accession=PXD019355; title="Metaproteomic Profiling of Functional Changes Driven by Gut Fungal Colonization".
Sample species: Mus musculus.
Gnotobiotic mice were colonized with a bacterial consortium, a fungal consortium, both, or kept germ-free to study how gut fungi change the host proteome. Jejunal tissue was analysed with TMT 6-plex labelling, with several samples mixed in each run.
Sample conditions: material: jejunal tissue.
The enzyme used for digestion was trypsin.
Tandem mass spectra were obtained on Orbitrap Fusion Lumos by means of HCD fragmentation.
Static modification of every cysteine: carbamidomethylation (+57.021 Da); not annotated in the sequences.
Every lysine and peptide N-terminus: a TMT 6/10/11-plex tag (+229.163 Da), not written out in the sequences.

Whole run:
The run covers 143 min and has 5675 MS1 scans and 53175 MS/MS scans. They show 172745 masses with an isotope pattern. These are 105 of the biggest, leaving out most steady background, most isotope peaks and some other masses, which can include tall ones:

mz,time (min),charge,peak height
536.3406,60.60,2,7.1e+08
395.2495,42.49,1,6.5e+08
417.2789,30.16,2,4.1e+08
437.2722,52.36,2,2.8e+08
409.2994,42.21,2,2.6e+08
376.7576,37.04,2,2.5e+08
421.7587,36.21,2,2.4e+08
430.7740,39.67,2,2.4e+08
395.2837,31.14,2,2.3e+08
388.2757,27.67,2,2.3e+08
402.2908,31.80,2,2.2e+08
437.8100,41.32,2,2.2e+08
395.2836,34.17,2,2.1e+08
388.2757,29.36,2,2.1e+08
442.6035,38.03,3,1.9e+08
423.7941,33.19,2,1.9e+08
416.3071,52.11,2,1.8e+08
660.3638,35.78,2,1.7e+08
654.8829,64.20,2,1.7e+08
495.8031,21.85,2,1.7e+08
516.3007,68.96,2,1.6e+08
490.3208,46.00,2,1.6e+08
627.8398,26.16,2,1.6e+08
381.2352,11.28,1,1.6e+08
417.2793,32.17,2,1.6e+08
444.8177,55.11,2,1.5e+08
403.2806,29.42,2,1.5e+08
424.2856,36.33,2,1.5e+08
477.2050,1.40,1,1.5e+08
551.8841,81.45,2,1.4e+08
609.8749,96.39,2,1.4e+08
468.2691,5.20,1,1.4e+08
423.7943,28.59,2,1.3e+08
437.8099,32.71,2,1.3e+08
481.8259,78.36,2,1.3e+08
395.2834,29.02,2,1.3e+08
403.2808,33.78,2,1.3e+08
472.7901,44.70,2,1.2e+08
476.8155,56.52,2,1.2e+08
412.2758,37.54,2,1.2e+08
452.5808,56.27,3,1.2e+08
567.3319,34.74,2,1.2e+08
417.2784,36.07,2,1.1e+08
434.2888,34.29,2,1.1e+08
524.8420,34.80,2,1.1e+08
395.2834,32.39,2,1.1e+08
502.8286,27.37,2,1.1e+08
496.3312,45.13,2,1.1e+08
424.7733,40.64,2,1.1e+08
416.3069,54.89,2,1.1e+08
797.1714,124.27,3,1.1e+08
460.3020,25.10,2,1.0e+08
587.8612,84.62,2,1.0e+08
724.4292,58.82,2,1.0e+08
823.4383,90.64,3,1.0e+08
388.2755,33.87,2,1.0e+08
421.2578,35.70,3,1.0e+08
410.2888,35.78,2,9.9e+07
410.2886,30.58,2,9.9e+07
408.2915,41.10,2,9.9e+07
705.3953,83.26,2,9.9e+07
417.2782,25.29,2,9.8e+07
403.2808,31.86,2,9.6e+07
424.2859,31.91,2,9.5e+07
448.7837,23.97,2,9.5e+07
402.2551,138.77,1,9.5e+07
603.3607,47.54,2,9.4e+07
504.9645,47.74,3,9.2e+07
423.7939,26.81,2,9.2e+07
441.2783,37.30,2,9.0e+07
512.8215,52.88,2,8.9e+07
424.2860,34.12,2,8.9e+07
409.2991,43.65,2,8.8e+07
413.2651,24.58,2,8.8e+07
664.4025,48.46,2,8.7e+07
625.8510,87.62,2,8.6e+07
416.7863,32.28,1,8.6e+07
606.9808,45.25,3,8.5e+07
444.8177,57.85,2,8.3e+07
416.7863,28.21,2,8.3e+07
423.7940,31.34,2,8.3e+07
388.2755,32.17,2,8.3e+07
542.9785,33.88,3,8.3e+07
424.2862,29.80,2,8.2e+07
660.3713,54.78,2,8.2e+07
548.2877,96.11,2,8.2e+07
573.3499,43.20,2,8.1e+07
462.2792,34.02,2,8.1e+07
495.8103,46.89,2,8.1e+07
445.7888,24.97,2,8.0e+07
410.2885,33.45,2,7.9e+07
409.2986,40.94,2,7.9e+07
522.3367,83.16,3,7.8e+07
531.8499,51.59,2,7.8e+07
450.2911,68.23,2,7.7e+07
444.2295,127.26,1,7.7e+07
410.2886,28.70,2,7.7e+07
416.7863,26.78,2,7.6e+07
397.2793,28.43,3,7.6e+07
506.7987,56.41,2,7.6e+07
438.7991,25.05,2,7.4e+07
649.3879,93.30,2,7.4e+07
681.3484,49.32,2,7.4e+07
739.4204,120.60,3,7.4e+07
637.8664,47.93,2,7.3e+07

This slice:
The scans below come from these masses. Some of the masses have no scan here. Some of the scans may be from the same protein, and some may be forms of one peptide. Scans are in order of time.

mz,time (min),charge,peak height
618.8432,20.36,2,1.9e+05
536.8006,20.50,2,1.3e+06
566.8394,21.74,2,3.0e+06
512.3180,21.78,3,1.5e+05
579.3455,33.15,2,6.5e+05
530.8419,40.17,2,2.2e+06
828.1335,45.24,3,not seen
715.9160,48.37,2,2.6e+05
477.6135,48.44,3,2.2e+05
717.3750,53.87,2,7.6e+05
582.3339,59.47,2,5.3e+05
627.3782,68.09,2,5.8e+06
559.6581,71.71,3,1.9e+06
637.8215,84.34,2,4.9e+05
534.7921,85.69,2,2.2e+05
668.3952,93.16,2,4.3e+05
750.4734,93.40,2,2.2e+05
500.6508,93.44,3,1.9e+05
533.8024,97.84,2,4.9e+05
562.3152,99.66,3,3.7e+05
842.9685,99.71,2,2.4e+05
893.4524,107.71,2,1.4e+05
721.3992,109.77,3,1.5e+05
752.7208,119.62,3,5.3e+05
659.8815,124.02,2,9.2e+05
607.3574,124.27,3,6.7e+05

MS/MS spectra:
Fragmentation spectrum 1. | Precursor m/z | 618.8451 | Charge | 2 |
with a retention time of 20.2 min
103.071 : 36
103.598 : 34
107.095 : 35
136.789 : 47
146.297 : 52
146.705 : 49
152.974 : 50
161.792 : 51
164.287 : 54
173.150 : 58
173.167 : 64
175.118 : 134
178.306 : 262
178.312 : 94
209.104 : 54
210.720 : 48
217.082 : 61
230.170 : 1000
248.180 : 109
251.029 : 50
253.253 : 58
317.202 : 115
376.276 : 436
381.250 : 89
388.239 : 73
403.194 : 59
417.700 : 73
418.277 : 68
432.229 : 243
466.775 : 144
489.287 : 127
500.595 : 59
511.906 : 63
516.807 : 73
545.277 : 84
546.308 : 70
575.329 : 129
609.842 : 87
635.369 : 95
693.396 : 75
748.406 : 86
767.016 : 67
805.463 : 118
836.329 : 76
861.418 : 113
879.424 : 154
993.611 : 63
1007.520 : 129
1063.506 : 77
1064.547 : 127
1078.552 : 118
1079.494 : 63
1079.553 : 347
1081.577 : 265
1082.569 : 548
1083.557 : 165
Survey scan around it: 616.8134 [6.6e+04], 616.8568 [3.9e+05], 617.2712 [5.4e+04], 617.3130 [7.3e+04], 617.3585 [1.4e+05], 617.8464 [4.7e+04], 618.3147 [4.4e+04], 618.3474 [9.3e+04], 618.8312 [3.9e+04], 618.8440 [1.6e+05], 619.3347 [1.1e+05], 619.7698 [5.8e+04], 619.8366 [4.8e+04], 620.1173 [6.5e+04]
Putative peptide: SATGAEDK - strong, 95%
Protein: Bifunctional glutamate/proline--tRNA ligase (Eprs1, Q8CGC7)
Assigned peaks:
ion	m/z
y1	376.276
y5	748.406
b1	317.202
b2	388.239
b3	489.287
b4	546.308
b7	861.418
parent-H2O++	609.842
cleaved tag	230.170

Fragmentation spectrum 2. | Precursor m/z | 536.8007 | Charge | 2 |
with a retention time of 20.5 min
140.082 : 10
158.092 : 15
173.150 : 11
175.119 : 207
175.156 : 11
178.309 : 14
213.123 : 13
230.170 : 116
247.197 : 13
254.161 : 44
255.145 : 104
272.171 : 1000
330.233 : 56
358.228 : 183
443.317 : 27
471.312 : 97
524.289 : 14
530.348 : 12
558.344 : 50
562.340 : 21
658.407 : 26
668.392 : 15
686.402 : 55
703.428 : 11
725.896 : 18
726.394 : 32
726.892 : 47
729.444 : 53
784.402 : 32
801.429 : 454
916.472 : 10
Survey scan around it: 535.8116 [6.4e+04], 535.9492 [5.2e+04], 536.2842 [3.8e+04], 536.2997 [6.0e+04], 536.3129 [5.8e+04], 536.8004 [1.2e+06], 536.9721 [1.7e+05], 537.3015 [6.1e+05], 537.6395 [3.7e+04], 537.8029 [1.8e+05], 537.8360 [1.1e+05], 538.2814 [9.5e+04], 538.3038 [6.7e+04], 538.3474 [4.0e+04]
Putative peptide: QLSQDPR - very strong, 99%
Protein: Transmembrane protein 14C (Tmem14c, Q9CQN6)
Assigned peaks:
ion	m/z
y1	175.119
y2	272.171
b1	358.228
b2	471.312
b3	558.344
b4	686.402
b5	801.429
y1-NH3	158.092
y2-H2O	254.161
y2-NH3	255.145
b4-H2O	668.392
b5-NH3	784.402
a1	330.233
a2	443.317
a3	530.348
a4	658.407
cleaved tag	230.170

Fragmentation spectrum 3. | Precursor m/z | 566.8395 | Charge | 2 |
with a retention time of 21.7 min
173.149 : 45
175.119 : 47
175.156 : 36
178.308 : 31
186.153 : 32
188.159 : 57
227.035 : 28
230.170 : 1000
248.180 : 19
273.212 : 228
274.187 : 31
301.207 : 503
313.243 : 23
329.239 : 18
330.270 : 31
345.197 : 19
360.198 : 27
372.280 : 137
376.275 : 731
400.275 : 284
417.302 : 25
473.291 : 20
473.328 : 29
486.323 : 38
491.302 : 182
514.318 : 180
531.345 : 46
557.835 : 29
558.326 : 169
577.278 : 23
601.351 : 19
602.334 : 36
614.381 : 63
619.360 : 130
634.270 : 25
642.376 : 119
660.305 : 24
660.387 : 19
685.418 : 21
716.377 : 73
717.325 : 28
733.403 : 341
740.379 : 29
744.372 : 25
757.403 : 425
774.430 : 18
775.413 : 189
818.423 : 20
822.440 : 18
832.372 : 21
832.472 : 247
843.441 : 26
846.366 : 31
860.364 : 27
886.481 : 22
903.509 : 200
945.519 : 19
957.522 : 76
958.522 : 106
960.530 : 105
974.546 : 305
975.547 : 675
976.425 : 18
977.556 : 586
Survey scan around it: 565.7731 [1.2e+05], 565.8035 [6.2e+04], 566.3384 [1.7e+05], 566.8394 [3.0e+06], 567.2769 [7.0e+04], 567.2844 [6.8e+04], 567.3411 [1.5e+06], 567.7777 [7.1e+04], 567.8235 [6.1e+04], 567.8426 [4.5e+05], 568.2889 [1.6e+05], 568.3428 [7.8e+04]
Putative peptide: VAGGQDK - moderate, 65%; alternatively VGAGQDK - very weak, 10%
These differ by one swap of neighbours.
Assigned peaks (first sequence):
ion	m/z
y1	376.275
y2	491.302
y3	619.360
y5	733.403
b1	329.239
b2	400.275
b4	514.318
b5	642.376
b6	757.403
y2-H2O	473.291
y3-H2O	601.351
y3-NH3	602.334
y5-NH3	716.377
b6-NH3	740.379
a2	372.280
a4	486.323
a5	614.381
parent-H2O++	557.835
parent-NH3++	558.326
cleaved tag	230.170

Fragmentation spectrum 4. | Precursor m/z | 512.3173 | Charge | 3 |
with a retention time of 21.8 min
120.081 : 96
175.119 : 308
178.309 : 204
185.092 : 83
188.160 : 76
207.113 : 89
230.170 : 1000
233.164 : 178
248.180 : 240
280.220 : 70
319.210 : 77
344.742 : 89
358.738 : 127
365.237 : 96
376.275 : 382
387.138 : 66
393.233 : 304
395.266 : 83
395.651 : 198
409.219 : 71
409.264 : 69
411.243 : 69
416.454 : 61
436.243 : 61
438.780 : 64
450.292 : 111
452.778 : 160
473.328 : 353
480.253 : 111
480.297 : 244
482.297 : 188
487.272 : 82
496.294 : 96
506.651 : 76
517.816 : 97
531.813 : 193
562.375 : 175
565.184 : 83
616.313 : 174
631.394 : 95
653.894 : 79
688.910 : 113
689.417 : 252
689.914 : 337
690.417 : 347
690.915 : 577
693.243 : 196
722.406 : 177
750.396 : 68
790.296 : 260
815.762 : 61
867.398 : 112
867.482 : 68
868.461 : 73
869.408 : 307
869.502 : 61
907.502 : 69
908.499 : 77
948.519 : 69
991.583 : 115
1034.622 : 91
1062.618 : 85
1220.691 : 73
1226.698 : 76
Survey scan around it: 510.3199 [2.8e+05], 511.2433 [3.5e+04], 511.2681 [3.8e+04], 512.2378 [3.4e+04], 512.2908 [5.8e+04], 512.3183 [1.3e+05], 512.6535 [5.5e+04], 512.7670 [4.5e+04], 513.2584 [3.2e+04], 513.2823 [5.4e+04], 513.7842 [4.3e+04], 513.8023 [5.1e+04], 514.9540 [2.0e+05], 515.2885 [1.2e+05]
Putative peptide: KETSSAPK - very strong, 99%
Protein: Bifunctional glutamate/proline--tRNA ligase (Eprs1, Q8CGC7)
Assigned peaks:
ion	m/z
y1	376.275
y2	473.328
y4	631.394
y7	948.519
b2++	358.738
b3++	409.264
b4++	452.778
b5	991.583
b5++	496.294
b6	1062.618
b6++	531.813
a6	1034.622
cleaved tag	230.170

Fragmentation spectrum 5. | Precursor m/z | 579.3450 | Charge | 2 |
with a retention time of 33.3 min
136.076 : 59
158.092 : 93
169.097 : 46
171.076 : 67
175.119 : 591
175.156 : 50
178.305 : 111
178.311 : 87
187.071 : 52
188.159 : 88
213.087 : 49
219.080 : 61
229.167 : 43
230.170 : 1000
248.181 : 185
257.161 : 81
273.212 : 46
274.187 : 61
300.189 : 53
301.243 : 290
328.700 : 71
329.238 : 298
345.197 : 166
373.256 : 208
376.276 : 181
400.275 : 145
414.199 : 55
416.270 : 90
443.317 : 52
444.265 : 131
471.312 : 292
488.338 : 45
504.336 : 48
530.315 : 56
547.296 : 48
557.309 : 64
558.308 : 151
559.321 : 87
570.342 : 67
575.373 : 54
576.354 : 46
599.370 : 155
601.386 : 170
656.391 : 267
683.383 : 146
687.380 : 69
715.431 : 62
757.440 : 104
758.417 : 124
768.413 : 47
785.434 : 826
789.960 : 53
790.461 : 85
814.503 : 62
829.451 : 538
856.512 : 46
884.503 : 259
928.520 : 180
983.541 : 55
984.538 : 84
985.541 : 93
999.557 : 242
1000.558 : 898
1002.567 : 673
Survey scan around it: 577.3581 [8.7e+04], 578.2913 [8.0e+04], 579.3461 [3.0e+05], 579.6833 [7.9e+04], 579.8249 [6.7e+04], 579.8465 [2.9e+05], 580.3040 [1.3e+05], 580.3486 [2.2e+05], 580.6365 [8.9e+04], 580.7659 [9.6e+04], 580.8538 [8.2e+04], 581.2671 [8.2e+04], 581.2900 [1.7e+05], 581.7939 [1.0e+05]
Putative peptide: VAAQGEVVR - very strong, 99%
Protein: Bifunctional glutamate/proline--tRNA ligase (Eprs1, Q8CGC7)
Assigned peaks:
ion	m/z
y1	175.119
y2	274.187
y3	373.256
y5	559.321
y6	687.380
y7	758.417
y8	829.451
b1	329.238
b2	400.275
b3	471.312
b4	599.370
b5	656.391
b6	785.434
b7	884.503
y1-NH3	158.092
y2-NH3	257.161
b6-NH3	768.413
a1	301.243
a3	443.317
a6	757.440
a7	856.512
parent-H2O++	570.342
internal GE	187.071
internal QGEV	414.199
cleaved tag	230.170

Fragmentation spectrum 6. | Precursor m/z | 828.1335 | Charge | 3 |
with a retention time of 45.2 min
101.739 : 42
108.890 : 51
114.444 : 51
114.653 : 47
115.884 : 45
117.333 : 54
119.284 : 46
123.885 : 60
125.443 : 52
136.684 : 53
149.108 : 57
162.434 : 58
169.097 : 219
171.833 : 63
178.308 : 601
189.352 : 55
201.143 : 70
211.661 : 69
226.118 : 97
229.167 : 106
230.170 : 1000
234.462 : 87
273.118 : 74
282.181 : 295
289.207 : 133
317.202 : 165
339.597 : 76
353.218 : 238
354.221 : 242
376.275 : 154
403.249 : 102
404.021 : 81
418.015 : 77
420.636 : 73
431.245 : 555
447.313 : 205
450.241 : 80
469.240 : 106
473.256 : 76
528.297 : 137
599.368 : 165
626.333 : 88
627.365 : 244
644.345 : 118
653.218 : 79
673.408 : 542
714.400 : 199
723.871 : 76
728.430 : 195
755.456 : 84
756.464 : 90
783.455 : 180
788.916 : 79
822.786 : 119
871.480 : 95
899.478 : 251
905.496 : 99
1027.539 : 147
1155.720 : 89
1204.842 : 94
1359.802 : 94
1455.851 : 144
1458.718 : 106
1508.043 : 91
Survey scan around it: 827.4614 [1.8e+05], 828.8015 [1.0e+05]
Putative peptide: SNPVSNAQPAGAEKPEAK - very strong, 99%
Protein: Bifunctional glutamate/proline--tRNA ligase (Eprs1, Q8CGC7)
Assigned peaks:
ion	m/z
y1	376.275
y2	447.313
y4	673.408
y10	1455.851
y10++	728.430
b1	317.202
b2	431.245
b3	528.297
b4	627.365
b5	714.400
b7	899.478
b8	1027.539
b14++	905.496
y11-H2O++	783.455
a1	289.207
a2	403.249
a4	599.368
a7	871.480
internal PAG	226.118
internal SNA	273.118
internal PVSNA	469.240
cleaved tag	230.170

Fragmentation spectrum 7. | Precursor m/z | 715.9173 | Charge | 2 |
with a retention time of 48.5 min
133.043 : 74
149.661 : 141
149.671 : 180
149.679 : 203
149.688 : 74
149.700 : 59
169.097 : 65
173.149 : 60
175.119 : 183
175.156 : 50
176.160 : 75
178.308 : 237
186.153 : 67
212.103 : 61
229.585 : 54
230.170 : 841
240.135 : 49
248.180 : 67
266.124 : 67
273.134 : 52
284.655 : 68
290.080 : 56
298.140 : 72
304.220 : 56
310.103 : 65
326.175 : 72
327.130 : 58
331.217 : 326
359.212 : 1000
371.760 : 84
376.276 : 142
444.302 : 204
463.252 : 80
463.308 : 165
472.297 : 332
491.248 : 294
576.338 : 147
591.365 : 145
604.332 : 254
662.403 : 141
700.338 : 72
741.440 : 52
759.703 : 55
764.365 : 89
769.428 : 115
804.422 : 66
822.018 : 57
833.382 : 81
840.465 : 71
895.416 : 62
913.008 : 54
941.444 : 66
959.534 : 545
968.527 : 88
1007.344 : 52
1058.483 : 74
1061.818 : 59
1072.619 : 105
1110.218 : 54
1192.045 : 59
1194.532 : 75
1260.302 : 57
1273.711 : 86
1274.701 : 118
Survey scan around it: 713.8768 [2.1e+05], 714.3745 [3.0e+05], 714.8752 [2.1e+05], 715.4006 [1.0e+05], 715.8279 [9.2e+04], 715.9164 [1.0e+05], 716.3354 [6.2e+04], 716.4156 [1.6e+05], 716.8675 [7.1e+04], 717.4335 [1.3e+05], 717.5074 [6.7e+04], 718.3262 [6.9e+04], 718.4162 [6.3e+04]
Putative peptide: ELPAEAQSK - very strong, 99%
Protein: Pyruvate dehydrogenase E1 component subunit beta, mitochondrial (Pdhb, Q9D051)
Assigned peaks:
ion	m/z
y1	376.276
y2	463.308
y3	591.365
y4	662.403
y7	959.534
y8	1072.619
b1	359.212
b2	472.297
b5	769.428
b6	840.465
b7	968.527
a1	331.217
a2	444.302
internal PAE	298.140
cleaved tag	230.170

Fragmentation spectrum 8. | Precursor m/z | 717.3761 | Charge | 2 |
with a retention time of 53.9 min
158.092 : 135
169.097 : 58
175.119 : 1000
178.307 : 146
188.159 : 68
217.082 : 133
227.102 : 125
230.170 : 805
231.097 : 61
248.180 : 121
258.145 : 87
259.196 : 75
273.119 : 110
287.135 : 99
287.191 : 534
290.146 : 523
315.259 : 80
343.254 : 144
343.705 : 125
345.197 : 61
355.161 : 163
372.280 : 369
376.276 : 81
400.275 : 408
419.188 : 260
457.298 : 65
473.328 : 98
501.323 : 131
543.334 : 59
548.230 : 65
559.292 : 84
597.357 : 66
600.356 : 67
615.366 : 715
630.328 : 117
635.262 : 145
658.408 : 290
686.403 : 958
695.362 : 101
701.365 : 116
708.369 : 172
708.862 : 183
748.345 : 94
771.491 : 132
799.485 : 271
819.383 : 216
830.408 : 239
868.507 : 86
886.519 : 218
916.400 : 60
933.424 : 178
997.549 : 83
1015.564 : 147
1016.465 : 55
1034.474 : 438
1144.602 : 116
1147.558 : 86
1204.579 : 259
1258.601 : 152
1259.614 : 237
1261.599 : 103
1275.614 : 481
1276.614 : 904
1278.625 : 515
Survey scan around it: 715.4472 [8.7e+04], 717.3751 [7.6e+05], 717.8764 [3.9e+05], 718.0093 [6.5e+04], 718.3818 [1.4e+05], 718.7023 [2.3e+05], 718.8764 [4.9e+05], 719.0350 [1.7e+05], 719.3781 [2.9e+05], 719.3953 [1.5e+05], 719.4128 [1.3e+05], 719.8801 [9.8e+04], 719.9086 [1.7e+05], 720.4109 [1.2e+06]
Putative peptide: GITNALSEEDR - very strong, 99%
Protein: Bifunctional glutamate/proline--tRNA ligase (Eprs1, Q8CGC7)
Assigned peaks:
ion	m/z
y1	175.119
y2	290.146
y3	419.188
y4	548.230
y5	635.262
y6	748.345
y7	819.383
y8	933.424
y9	1034.474
y10	1147.558
b1	287.191
b2	400.275
b3	501.323
b4	615.366
b5	686.403
b6	799.485
b7	886.519
b8	1015.564
b9	1144.602
y1-NH3	158.092
y2-NH3	273.119
y8-NH3	916.400
y9-H2O	1016.465
b4-H2O	597.357
b7-H2O	868.507
b8-H2O	997.549
a1	259.196
a2	372.280
a3	473.328
a5	658.408
a6	771.491
parent-H2O++	708.369
parent-NH3++	708.862
internal SE	217.082
internal TNA	287.135
cleaved tag	230.170

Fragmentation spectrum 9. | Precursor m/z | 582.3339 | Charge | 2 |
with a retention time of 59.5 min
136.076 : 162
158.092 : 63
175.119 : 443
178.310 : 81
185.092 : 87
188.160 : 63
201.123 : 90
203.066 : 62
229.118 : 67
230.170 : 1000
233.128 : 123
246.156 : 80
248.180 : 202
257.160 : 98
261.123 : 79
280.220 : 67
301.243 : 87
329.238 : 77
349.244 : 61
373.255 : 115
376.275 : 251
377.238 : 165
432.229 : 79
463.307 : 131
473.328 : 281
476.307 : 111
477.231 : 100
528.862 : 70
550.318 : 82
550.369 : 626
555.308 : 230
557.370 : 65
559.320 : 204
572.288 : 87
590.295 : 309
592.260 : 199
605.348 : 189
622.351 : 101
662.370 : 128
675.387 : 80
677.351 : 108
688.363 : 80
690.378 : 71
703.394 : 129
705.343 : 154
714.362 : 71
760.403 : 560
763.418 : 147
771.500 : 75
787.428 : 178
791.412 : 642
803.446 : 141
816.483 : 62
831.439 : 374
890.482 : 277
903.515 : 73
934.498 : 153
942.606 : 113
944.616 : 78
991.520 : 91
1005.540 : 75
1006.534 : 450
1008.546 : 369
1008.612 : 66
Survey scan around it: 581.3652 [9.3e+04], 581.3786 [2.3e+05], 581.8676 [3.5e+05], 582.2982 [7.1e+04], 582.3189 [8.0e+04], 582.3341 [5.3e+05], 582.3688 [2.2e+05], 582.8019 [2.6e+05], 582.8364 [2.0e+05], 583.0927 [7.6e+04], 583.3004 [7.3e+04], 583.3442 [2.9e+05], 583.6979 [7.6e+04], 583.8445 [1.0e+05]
Putative peptide: FVEGEVVR - very strong, 99%
Protein: Delta(14)-sterol reductase LBR (Lbr, Q3U9G9)
Assigned peaks:
ion	m/z
y1	175.119
y3	373.255
y5	559.320
y6	688.363
y7	787.428
b1	377.238
b2	476.307
b3	605.348
b4	662.370
b5	791.412
b6	890.482
y1-NH3	158.092
y2-NH3	257.160
a1	349.244
a5	763.418
cleaved tag	230.170

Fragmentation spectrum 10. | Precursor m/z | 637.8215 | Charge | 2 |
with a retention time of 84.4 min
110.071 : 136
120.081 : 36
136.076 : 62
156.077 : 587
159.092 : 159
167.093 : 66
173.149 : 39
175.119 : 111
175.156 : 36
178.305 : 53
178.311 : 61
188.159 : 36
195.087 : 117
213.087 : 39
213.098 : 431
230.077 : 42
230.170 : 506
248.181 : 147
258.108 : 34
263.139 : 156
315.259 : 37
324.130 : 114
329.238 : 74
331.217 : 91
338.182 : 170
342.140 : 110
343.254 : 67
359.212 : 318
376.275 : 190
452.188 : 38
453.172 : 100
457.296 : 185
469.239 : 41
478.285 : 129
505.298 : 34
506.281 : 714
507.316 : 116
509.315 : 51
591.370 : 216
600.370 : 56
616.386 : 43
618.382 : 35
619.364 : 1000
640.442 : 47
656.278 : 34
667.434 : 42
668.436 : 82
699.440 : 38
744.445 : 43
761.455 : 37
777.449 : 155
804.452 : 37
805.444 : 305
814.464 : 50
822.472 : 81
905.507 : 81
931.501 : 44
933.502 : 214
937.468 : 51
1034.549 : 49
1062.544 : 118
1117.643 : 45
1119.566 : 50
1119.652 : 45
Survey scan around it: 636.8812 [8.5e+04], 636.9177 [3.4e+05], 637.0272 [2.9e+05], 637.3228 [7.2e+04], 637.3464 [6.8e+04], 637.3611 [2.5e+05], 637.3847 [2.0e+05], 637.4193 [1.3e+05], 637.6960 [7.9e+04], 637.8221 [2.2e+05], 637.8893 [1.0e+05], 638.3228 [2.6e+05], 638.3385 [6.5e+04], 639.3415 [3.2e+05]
Putative peptide: EFLWQEGH - very strong, 99%
Protein: Bifunctional glutamate/proline--tRNA ligase (Eprs1, Q8CGC7)
Assigned peaks:
ion	m/z
y1	156.077
y2	213.098
y3	342.140
y5	656.278
b1	359.212
b2	506.281
b3	619.364
b4	805.444
b5	933.502
b6	1062.544
b7	1119.566
y2-H2O	195.087
y3-H2O	324.130
y4-H2O	452.188
y4-NH3	453.172
a1	331.217
a2	478.285
a3	591.370
a4	777.449
a5	905.507
a6	1034.549
internal QE	258.108
H immonium	110.071
F immonium	120.081
W immonium	159.092
cleaved tag	230.170

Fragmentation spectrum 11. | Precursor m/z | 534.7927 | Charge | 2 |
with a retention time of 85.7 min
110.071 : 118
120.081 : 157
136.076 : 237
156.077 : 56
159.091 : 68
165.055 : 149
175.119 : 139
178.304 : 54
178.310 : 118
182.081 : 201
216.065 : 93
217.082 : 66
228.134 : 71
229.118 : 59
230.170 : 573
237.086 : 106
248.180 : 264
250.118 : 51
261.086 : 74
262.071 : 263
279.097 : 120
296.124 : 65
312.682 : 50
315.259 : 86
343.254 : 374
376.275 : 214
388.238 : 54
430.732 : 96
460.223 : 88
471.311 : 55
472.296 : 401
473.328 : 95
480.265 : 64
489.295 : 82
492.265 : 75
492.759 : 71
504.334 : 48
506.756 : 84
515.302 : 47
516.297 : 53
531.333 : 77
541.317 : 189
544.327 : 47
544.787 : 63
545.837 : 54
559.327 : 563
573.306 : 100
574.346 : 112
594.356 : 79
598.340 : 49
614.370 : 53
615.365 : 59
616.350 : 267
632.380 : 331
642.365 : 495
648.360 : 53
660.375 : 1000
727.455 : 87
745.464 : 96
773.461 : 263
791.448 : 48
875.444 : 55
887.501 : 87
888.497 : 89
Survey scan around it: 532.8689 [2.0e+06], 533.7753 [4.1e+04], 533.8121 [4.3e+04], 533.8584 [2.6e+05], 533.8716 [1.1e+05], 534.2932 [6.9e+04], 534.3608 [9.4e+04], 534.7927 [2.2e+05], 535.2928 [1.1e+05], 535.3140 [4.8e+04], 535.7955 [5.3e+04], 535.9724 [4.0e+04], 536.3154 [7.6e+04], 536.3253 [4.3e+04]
Putative peptide: LESTLNY - very strong, 99%
Protein: Coatomer subunit beta' (Copb2, O55029)
Assigned peaks:
ion	m/z
y1	182.081
y2	296.124
b1	343.254
b2	472.296
b3	559.327
b4	660.375
b5	773.461
b6	887.501
y2-NH3	279.097
b3-H2O	541.317
b4-H2O	642.365
a1	315.259
a3	531.333
a4	632.380
a5	745.464
internal ES	217.082
internal LN	228.134
Y immonium	136.076
cleaved tag	230.170
b6 13C	888.497

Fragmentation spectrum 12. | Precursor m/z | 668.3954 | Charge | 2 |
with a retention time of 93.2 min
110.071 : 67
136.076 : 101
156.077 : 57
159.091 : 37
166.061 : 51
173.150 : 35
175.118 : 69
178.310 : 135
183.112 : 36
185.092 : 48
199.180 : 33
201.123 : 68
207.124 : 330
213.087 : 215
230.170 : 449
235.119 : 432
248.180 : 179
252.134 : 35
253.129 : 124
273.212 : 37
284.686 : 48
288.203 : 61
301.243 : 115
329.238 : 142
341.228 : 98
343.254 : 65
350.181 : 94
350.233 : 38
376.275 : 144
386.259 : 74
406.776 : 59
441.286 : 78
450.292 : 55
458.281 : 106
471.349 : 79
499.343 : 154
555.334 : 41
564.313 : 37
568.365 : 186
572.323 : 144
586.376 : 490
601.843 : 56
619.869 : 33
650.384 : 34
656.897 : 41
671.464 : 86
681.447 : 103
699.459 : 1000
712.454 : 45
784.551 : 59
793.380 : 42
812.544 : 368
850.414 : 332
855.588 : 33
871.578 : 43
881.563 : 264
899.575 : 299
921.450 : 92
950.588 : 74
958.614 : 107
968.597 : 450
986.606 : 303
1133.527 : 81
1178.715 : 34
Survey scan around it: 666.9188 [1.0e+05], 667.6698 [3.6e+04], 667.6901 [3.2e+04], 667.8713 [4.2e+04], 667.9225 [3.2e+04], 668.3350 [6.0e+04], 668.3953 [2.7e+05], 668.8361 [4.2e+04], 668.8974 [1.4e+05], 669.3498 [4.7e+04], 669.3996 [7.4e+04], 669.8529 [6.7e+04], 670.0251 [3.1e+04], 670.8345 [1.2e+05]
Putative peptide: VGISLLSSPHP - very strong, 99%
Protein: Transmembrane protein 14C (Tmem14c, Q9CQN6)
Assigned peaks:
ion	m/z
y2	253.129
y3	350.181
b1	329.238
b2	386.259
b3	499.343
b4	586.376
b5	699.459
b6	812.544
b7	899.575
b8	986.606
y2-H2O	235.119
b4-H2O	568.365
b5-H2O	681.447
b7-H2O	881.563
b8-H2O	968.597
a1	301.243
a3	471.349
a5	671.464
a6	784.551
a7	871.578
a8	958.614
internal IS-H2O	183.112
internal SP	185.092
internal IS	201.123
H immonium	110.071
cleaved tag	230.170

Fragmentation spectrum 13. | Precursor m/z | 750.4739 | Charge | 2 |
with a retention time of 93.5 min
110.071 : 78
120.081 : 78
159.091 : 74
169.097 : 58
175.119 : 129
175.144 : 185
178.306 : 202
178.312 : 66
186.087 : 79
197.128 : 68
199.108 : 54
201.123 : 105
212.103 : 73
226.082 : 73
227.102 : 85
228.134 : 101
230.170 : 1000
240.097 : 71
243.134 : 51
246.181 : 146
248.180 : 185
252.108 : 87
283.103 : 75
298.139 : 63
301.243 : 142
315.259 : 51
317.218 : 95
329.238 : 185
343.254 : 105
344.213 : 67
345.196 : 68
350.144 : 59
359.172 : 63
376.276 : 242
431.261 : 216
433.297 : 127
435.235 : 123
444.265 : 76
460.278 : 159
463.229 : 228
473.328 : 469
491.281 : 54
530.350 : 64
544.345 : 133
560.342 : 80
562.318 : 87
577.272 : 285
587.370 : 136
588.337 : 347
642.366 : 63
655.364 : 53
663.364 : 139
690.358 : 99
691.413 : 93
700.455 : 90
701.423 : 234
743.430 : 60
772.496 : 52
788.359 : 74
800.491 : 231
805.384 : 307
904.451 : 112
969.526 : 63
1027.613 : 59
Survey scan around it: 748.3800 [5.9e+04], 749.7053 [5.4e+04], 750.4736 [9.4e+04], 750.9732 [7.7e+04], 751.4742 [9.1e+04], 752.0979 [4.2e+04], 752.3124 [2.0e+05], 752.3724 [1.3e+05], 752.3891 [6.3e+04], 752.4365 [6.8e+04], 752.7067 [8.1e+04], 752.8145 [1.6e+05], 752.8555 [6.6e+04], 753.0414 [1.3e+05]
Putative peptide: VMQIVINPK - very strong, 99%
Protein: Coatomer subunit beta' (Copb2, O55029)
Assigned peaks:
ion	m/z
y1	376.276
y2	473.328
y3	587.370
y4	700.455
b1	329.238
b2	460.278
b3	588.337
b4	701.423
b5	800.491
b7	1027.613
a1	301.243
a3	560.342
a5	772.496
cleaved tag	230.170

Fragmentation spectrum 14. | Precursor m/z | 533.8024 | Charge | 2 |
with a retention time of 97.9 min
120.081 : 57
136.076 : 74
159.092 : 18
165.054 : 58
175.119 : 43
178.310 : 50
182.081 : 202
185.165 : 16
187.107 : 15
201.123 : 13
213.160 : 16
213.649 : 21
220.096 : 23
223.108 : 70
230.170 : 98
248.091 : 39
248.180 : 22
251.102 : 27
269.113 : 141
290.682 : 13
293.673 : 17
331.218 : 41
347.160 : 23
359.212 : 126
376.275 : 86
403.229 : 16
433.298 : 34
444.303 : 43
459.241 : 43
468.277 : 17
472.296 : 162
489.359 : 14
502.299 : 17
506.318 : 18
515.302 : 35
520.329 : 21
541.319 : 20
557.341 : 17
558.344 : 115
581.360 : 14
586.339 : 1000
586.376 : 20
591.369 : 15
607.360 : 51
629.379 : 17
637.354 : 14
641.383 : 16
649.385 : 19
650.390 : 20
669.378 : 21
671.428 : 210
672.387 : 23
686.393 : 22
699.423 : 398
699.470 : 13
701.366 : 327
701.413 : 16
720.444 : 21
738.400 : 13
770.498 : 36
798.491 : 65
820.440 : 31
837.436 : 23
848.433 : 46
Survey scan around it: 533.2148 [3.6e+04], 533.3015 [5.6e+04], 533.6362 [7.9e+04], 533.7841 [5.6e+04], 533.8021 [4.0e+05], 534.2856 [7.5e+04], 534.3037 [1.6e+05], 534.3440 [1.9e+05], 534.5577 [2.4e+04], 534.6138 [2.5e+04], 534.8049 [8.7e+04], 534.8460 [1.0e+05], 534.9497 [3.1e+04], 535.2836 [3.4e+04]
Putative peptide: ELNIVSY - very strong, 99%
Protein: Coatomer subunit beta' (Copb2, O55029)
Assigned peaks:
ion	m/z
y1	182.081
y2	269.113
b1	359.212
b2	472.296
b3	586.339
b4	699.423
b5	798.491
y2-H2O	251.102
a1	331.218
a2	444.303
a3	558.344
a4	671.428
a5	770.498
internal IV-CO	185.165
internal VS	187.107
internal IV	213.160
Y immonium	136.076
cleaved tag	230.170

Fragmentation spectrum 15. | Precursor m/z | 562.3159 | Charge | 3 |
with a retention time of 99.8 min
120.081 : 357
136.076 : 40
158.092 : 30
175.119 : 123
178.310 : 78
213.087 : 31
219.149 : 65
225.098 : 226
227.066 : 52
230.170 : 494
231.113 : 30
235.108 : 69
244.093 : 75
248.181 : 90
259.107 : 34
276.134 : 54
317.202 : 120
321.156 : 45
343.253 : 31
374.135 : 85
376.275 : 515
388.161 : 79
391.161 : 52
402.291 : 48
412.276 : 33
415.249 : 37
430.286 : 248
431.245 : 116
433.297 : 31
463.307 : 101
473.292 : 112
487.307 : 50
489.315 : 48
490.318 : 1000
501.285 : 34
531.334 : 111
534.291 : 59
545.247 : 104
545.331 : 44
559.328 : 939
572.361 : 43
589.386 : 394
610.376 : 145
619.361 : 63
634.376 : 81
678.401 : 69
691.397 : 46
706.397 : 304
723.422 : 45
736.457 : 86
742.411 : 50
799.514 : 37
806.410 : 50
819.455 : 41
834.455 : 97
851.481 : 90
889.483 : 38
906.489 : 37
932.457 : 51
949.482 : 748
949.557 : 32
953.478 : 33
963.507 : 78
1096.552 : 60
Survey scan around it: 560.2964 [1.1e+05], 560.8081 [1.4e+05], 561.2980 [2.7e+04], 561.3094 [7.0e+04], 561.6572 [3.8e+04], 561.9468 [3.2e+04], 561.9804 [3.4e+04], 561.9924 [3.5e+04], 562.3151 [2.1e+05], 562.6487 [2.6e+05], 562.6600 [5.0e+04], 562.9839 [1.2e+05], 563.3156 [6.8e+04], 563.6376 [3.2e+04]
Putative peptide: SLEFQDFVNK - very strong, 99%
Protein: Dual specificity mitogen-activated protein kinase kinase 1 (Map2k1, P31938)
Assigned peaks:
ion	m/z
y1	376.275
y2	490.318
y3	589.386
y4	736.457
y5	851.481
b1	317.202
b2	430.286
b3	559.328
b4	706.397
b5	834.455
b6	949.482
b7	1096.552
y2-NH3	473.292
y3-NH3	572.361
b2-H2O	412.276
b6-NH3	932.457
a2	402.291
a3	531.334
a4	678.401
internal QD	244.093
internal FQ	276.134
internal FQD	391.161
F immonium	120.081
cleaved tag	230.170

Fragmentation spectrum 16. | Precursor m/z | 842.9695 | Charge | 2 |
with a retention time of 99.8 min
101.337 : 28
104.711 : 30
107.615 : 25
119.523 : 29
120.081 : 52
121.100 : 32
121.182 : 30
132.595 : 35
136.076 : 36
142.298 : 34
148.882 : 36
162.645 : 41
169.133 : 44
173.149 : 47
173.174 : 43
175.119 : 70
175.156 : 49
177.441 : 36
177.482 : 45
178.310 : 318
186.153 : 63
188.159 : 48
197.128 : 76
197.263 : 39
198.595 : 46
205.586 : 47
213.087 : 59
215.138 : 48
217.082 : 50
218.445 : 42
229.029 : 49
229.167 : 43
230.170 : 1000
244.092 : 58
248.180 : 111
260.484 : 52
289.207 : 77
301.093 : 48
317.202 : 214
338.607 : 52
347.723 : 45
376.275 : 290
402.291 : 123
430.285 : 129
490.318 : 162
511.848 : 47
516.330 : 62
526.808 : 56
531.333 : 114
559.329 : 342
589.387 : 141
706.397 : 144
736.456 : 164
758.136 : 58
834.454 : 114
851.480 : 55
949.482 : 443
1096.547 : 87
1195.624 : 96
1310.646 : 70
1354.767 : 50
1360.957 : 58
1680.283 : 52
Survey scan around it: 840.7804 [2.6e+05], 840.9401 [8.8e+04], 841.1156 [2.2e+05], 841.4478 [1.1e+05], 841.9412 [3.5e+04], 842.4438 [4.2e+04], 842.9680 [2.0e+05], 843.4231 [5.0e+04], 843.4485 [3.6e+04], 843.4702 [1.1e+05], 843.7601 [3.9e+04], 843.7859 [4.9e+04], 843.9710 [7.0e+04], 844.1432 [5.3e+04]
Same neutral mass as scan 15, in a different charge state and at about the same time. Recurring here: that scan's b5, b6, b7, y1, y2, y3, y4 and y5.
Putative peptide: SLEFQDFVNK - very strong, 99%
Protein: Dual specificity mitogen-activated protein kinase kinase 1 (Map2k1, P31938)
Assigned peaks:
ion	m/z
y1	376.275
y2	490.318
y3	589.387
y4	736.456
y5	851.480
b1	317.202
b2	430.285
b3	559.329
b4	706.397
b5	834.454
b6	949.482
b7	1096.547
b8	1195.624
a1	289.207
a2	402.291
a3	531.333
internal QD	244.092
F immonium	120.081
cleaved tag	230.170

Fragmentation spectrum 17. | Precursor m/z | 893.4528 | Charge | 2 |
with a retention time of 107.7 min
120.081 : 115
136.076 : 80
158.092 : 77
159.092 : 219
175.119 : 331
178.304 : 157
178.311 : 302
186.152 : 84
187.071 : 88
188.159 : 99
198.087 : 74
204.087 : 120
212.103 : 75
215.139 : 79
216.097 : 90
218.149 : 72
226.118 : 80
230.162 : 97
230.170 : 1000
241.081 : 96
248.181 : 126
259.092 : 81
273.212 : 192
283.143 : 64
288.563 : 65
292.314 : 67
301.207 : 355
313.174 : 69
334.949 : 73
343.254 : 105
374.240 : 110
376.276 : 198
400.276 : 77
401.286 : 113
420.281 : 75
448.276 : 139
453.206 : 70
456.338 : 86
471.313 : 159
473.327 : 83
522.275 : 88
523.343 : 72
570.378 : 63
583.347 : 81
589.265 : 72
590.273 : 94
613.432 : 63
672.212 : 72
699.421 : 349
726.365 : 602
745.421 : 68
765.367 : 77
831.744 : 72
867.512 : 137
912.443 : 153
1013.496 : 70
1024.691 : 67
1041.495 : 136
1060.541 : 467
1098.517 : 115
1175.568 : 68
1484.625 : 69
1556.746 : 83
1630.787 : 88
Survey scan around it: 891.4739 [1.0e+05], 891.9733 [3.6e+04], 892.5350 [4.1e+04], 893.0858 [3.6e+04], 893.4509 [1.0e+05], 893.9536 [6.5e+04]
Putative peptide: AFYDWENTELIR - very strong, 99%
Protein: Coatomer subunit beta' (Copb2, O55029)
Assigned peaks:
ion	m/z
y1	175.119
y3	401.286
y6	745.421
y8	1060.541
y9	1175.568
b1	301.207
b2	448.276
b4	726.365
b5	912.443
b6	1041.495
y1-NH3	158.092
a1	273.212
a2	420.281
a3	583.347
a6	1013.496
F immonium	120.081
Y immonium	136.076
W immonium	159.092
cleaved tag	230.170

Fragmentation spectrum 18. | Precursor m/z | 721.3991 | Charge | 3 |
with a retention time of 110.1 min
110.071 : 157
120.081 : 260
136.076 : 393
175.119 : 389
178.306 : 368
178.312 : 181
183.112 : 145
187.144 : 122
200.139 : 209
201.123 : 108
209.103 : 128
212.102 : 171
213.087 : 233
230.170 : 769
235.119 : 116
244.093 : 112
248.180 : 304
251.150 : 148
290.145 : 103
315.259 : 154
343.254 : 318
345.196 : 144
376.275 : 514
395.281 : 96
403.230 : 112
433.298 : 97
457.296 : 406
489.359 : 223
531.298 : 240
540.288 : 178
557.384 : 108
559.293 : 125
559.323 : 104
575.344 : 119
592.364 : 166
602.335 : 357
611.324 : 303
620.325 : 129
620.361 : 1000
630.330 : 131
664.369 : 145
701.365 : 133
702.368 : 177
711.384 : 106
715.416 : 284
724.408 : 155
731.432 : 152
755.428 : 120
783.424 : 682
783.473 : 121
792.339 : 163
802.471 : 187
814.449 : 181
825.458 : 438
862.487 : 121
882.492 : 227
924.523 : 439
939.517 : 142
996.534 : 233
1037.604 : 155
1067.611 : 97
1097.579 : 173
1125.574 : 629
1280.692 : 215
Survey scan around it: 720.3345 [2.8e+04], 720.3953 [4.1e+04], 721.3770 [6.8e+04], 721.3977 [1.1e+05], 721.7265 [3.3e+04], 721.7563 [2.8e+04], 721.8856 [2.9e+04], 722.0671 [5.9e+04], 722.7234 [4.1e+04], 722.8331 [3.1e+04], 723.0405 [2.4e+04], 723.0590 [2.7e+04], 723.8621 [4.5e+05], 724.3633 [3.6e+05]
Putative peptide: LNYYVGGEIVTIAHLDR - very strong, 99%
Protein: Coatomer subunit beta' (Copb2, O55029)
Assigned peaks:
ion	m/z
y1	175.119
y2	290.145
y3	403.230
y4	540.288
y5	611.324
y6	724.408
y7	825.458
y8	924.523
y9	1037.604
y12	1280.692
b1	343.254
b2	457.296
b3	620.361
b4	783.424
b5	882.492
b6	939.517
b7	996.534
b8	1125.574
a1	315.259
a3	592.364
a4	755.428
a8	1097.579
internal VT-H2O	183.112
internal VT	201.123
internal AH	209.103
internal GGE	244.093
internal HL	251.150
H immonium	110.071
Y immonium	136.076
cleaved tag	230.170
Probably mixed in: EAEAAIYHLQLFEELR, 3+, precursor 721.05. Ions: b3 559.293, b4 630.330, b5 701.365, b6 814.449

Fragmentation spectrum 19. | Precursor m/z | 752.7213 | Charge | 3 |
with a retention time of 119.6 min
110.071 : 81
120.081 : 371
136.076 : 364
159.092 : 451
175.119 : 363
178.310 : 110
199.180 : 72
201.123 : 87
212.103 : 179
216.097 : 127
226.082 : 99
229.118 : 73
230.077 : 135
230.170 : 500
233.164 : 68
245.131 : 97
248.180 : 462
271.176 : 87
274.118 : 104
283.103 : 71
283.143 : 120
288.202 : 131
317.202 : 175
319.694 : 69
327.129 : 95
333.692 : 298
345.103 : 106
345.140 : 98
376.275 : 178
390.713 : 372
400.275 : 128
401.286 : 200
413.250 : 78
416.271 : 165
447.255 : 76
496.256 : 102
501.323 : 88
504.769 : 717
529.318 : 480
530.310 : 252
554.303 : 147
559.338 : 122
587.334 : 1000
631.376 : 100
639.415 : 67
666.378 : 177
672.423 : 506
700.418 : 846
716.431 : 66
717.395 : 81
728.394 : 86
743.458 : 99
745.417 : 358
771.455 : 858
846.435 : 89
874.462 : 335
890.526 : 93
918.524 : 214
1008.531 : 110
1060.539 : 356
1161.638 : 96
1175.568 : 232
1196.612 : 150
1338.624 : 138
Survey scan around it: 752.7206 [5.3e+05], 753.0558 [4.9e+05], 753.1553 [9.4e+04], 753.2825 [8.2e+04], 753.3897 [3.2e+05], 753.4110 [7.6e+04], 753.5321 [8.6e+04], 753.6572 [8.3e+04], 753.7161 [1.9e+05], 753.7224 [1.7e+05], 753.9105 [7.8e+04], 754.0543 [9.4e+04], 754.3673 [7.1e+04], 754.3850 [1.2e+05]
Relative to scan 17, this peptide measures about 470.25 Da heavier. Recurring here: that scan's y1, y3, y6, y8 and y9. Moved by the same mass: scan 17's b1 to 771.455 (b6 here), b2 to 918.524 (b7 here), b4 to 1196.612 (b9 here).
Putative peptide: SVNGLAFYDWENTELIR - very strong, 99%
Protein: Coatomer subunit beta' (Copb2, O55029)
Assigned peaks:
ion	m/z
y1	175.119
y2	288.202
y3	401.286
y5	631.376
y6	745.417
y7	874.462
y8	1060.539
y9	1175.568
y10	1338.624
b1	317.202
b2	416.271
b3	530.310
b4	587.334
b5	700.418
b6	771.455
b7	918.524
b9	1196.612
y2-NH3	271.176
y6-NH3	728.394
a4	559.338
a5	672.423
a6	743.458
a7	890.526
internal NT	216.097
internal ENT-H2O	327.129
internal ENT	345.140
F immonium	120.081
Y immonium	136.076
W immonium	159.092
cleaved tag	230.170

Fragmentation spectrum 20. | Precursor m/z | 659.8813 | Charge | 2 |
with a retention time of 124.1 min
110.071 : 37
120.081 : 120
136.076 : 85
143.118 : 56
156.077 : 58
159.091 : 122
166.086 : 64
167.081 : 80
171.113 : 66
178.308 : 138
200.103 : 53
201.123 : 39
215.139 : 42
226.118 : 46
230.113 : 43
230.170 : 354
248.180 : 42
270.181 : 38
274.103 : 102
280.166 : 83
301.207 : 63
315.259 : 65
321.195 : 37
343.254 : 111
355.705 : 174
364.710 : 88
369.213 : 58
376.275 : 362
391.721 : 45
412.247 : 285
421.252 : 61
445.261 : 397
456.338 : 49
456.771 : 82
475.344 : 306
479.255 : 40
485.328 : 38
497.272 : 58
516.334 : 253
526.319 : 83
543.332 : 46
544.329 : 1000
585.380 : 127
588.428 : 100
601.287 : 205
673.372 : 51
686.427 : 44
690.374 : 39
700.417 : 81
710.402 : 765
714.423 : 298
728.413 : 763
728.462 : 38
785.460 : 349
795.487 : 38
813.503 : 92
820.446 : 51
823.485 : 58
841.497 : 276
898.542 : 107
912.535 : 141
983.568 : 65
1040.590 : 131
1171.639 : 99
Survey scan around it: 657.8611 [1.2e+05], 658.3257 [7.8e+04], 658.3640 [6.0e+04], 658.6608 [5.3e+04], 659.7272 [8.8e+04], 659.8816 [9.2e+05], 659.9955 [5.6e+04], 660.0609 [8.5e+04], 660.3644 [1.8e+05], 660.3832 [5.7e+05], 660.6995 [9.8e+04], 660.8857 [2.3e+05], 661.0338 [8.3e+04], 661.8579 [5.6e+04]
Putative peptide: AGSVPSLAAGLF - very strong, 99%
Protein: Transmembrane protein 14C (Tmem14c, Q9CQN6)
Assigned peaks:
ion	m/z
y1	166.086
b1	301.207
b3	445.261
b4	544.329
b6	728.413
b7	841.497
b8	912.535
b9	983.568
b10	1040.590
b4-H2O	526.319
b6-H2O	710.402
b7-H2O	823.485
a4	516.334
a6	700.417
a7	813.503
internal GL-CO	143.118
internal GL	171.113
internal AAG	200.103
internal SL	201.123
internal PSLA	369.213
internal PSLAAG	497.272
F immonium	120.081
cleaved tag	230.170

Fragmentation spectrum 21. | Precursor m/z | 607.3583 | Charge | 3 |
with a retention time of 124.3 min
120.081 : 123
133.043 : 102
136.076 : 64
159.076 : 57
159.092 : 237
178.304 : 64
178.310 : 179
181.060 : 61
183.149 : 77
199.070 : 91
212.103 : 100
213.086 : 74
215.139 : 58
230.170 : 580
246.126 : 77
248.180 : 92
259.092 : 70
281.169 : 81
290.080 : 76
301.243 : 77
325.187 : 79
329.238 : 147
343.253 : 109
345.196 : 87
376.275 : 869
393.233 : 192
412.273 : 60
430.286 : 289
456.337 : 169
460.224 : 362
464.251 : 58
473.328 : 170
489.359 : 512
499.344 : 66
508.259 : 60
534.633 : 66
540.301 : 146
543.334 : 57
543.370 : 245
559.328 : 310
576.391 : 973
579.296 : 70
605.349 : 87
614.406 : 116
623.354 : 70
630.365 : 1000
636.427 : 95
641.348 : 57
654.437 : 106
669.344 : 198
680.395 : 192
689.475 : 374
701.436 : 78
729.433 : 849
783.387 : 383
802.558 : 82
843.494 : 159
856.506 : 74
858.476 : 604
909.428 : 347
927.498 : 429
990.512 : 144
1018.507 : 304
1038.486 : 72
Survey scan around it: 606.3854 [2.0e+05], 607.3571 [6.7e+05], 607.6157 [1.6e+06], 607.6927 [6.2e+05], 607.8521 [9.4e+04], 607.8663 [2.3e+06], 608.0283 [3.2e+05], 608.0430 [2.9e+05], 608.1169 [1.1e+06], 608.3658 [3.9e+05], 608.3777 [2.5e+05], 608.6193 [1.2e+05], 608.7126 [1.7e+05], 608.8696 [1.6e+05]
Putative peptide: VTEAVECLLSLK - very strong, 99%
Protein: Bifunctional glutamate/proline--tRNA ligase (Eprs1, Q8CGC7)
Assigned peaks:
ion	m/z
y1	376.275
y2	489.359
y3	576.391
y4	689.475
y5	802.558
b1	329.238
b2	430.286
b3	559.328
b4	630.365
b5	729.433
b6	858.476
b7	1018.507
b2-H2O	412.273
a1	301.243
a5	701.436
a7	990.512
internal EC	290.080
C(cam) immonium	133.043
cleaved tag	230.170

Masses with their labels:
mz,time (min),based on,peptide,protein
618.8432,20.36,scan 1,SATGAEDK,Eprs1
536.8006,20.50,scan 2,QLSQDPR,Tmem14c
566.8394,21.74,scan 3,VAGGQDK (uncertain),-
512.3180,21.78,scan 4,KETSSAPK,Eprs1
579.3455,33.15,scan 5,VAAQGEVVR,Eprs1
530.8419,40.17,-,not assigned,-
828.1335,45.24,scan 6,SNPVSNAQPAGAEKPEAK,Eprs1
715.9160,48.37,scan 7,ELPAEAQSK,Pdhb
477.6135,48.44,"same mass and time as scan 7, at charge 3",ELPAEAQSK,Pdhb
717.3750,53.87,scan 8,GITNALSEEDR,Eprs1
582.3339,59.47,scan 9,FVEGEVVR,Lbr
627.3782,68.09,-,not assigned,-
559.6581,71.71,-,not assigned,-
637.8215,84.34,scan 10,EFLWQEGH,Eprs1
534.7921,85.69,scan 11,LESTLNY,Copb2
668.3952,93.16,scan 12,VGISLLSSPHP,Tmem14c
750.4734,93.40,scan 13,VMQIVINPK,Copb2
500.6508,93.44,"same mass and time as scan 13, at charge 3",VMQIVINPK,Copb2
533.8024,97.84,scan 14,ELNIVSY,Copb2
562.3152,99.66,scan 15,SLEFQDFVNK,Map2k1
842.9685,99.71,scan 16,SLEFQDFVNK,Map2k1
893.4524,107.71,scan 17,AFYDWENTELIR,Copb2
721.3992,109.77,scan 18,LNYYVGGEIVTIAHLDR,Copb2
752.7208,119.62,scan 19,SVNGLAFYDWENTELIR,Copb2
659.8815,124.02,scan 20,AGSVPSLAAGLF,Tmem14c
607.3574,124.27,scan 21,VTEAVECLLSLK,Eprs1

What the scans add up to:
- Scans 1, 4, 5, 6, 8, 10 and 21: 7 peptides of Bifunctional glutamate/proline--tRNA ligase (Eprs1, Q8CGC7). These scans cover residues 726-733, 830-838, 850-861, 885-902, 954-961, 1166-1173 and 1310-1320 of its 1512 residues.
- Scans 2, 12 and 20: 3 peptides of Transmembrane protein 14C (Tmem14c, Q9CQN6). These scans cover residues 33-44, 55-61 and 104-114 of its 114 residues.
- Scans 11, 13, 14, 17, 18 and 19: 6 peptides of Coatomer subunit beta' (Copb2, O55029). These scans cover residues 145-153, 263-269, 443-459, 543-559 and 579-585 of its 905 residues.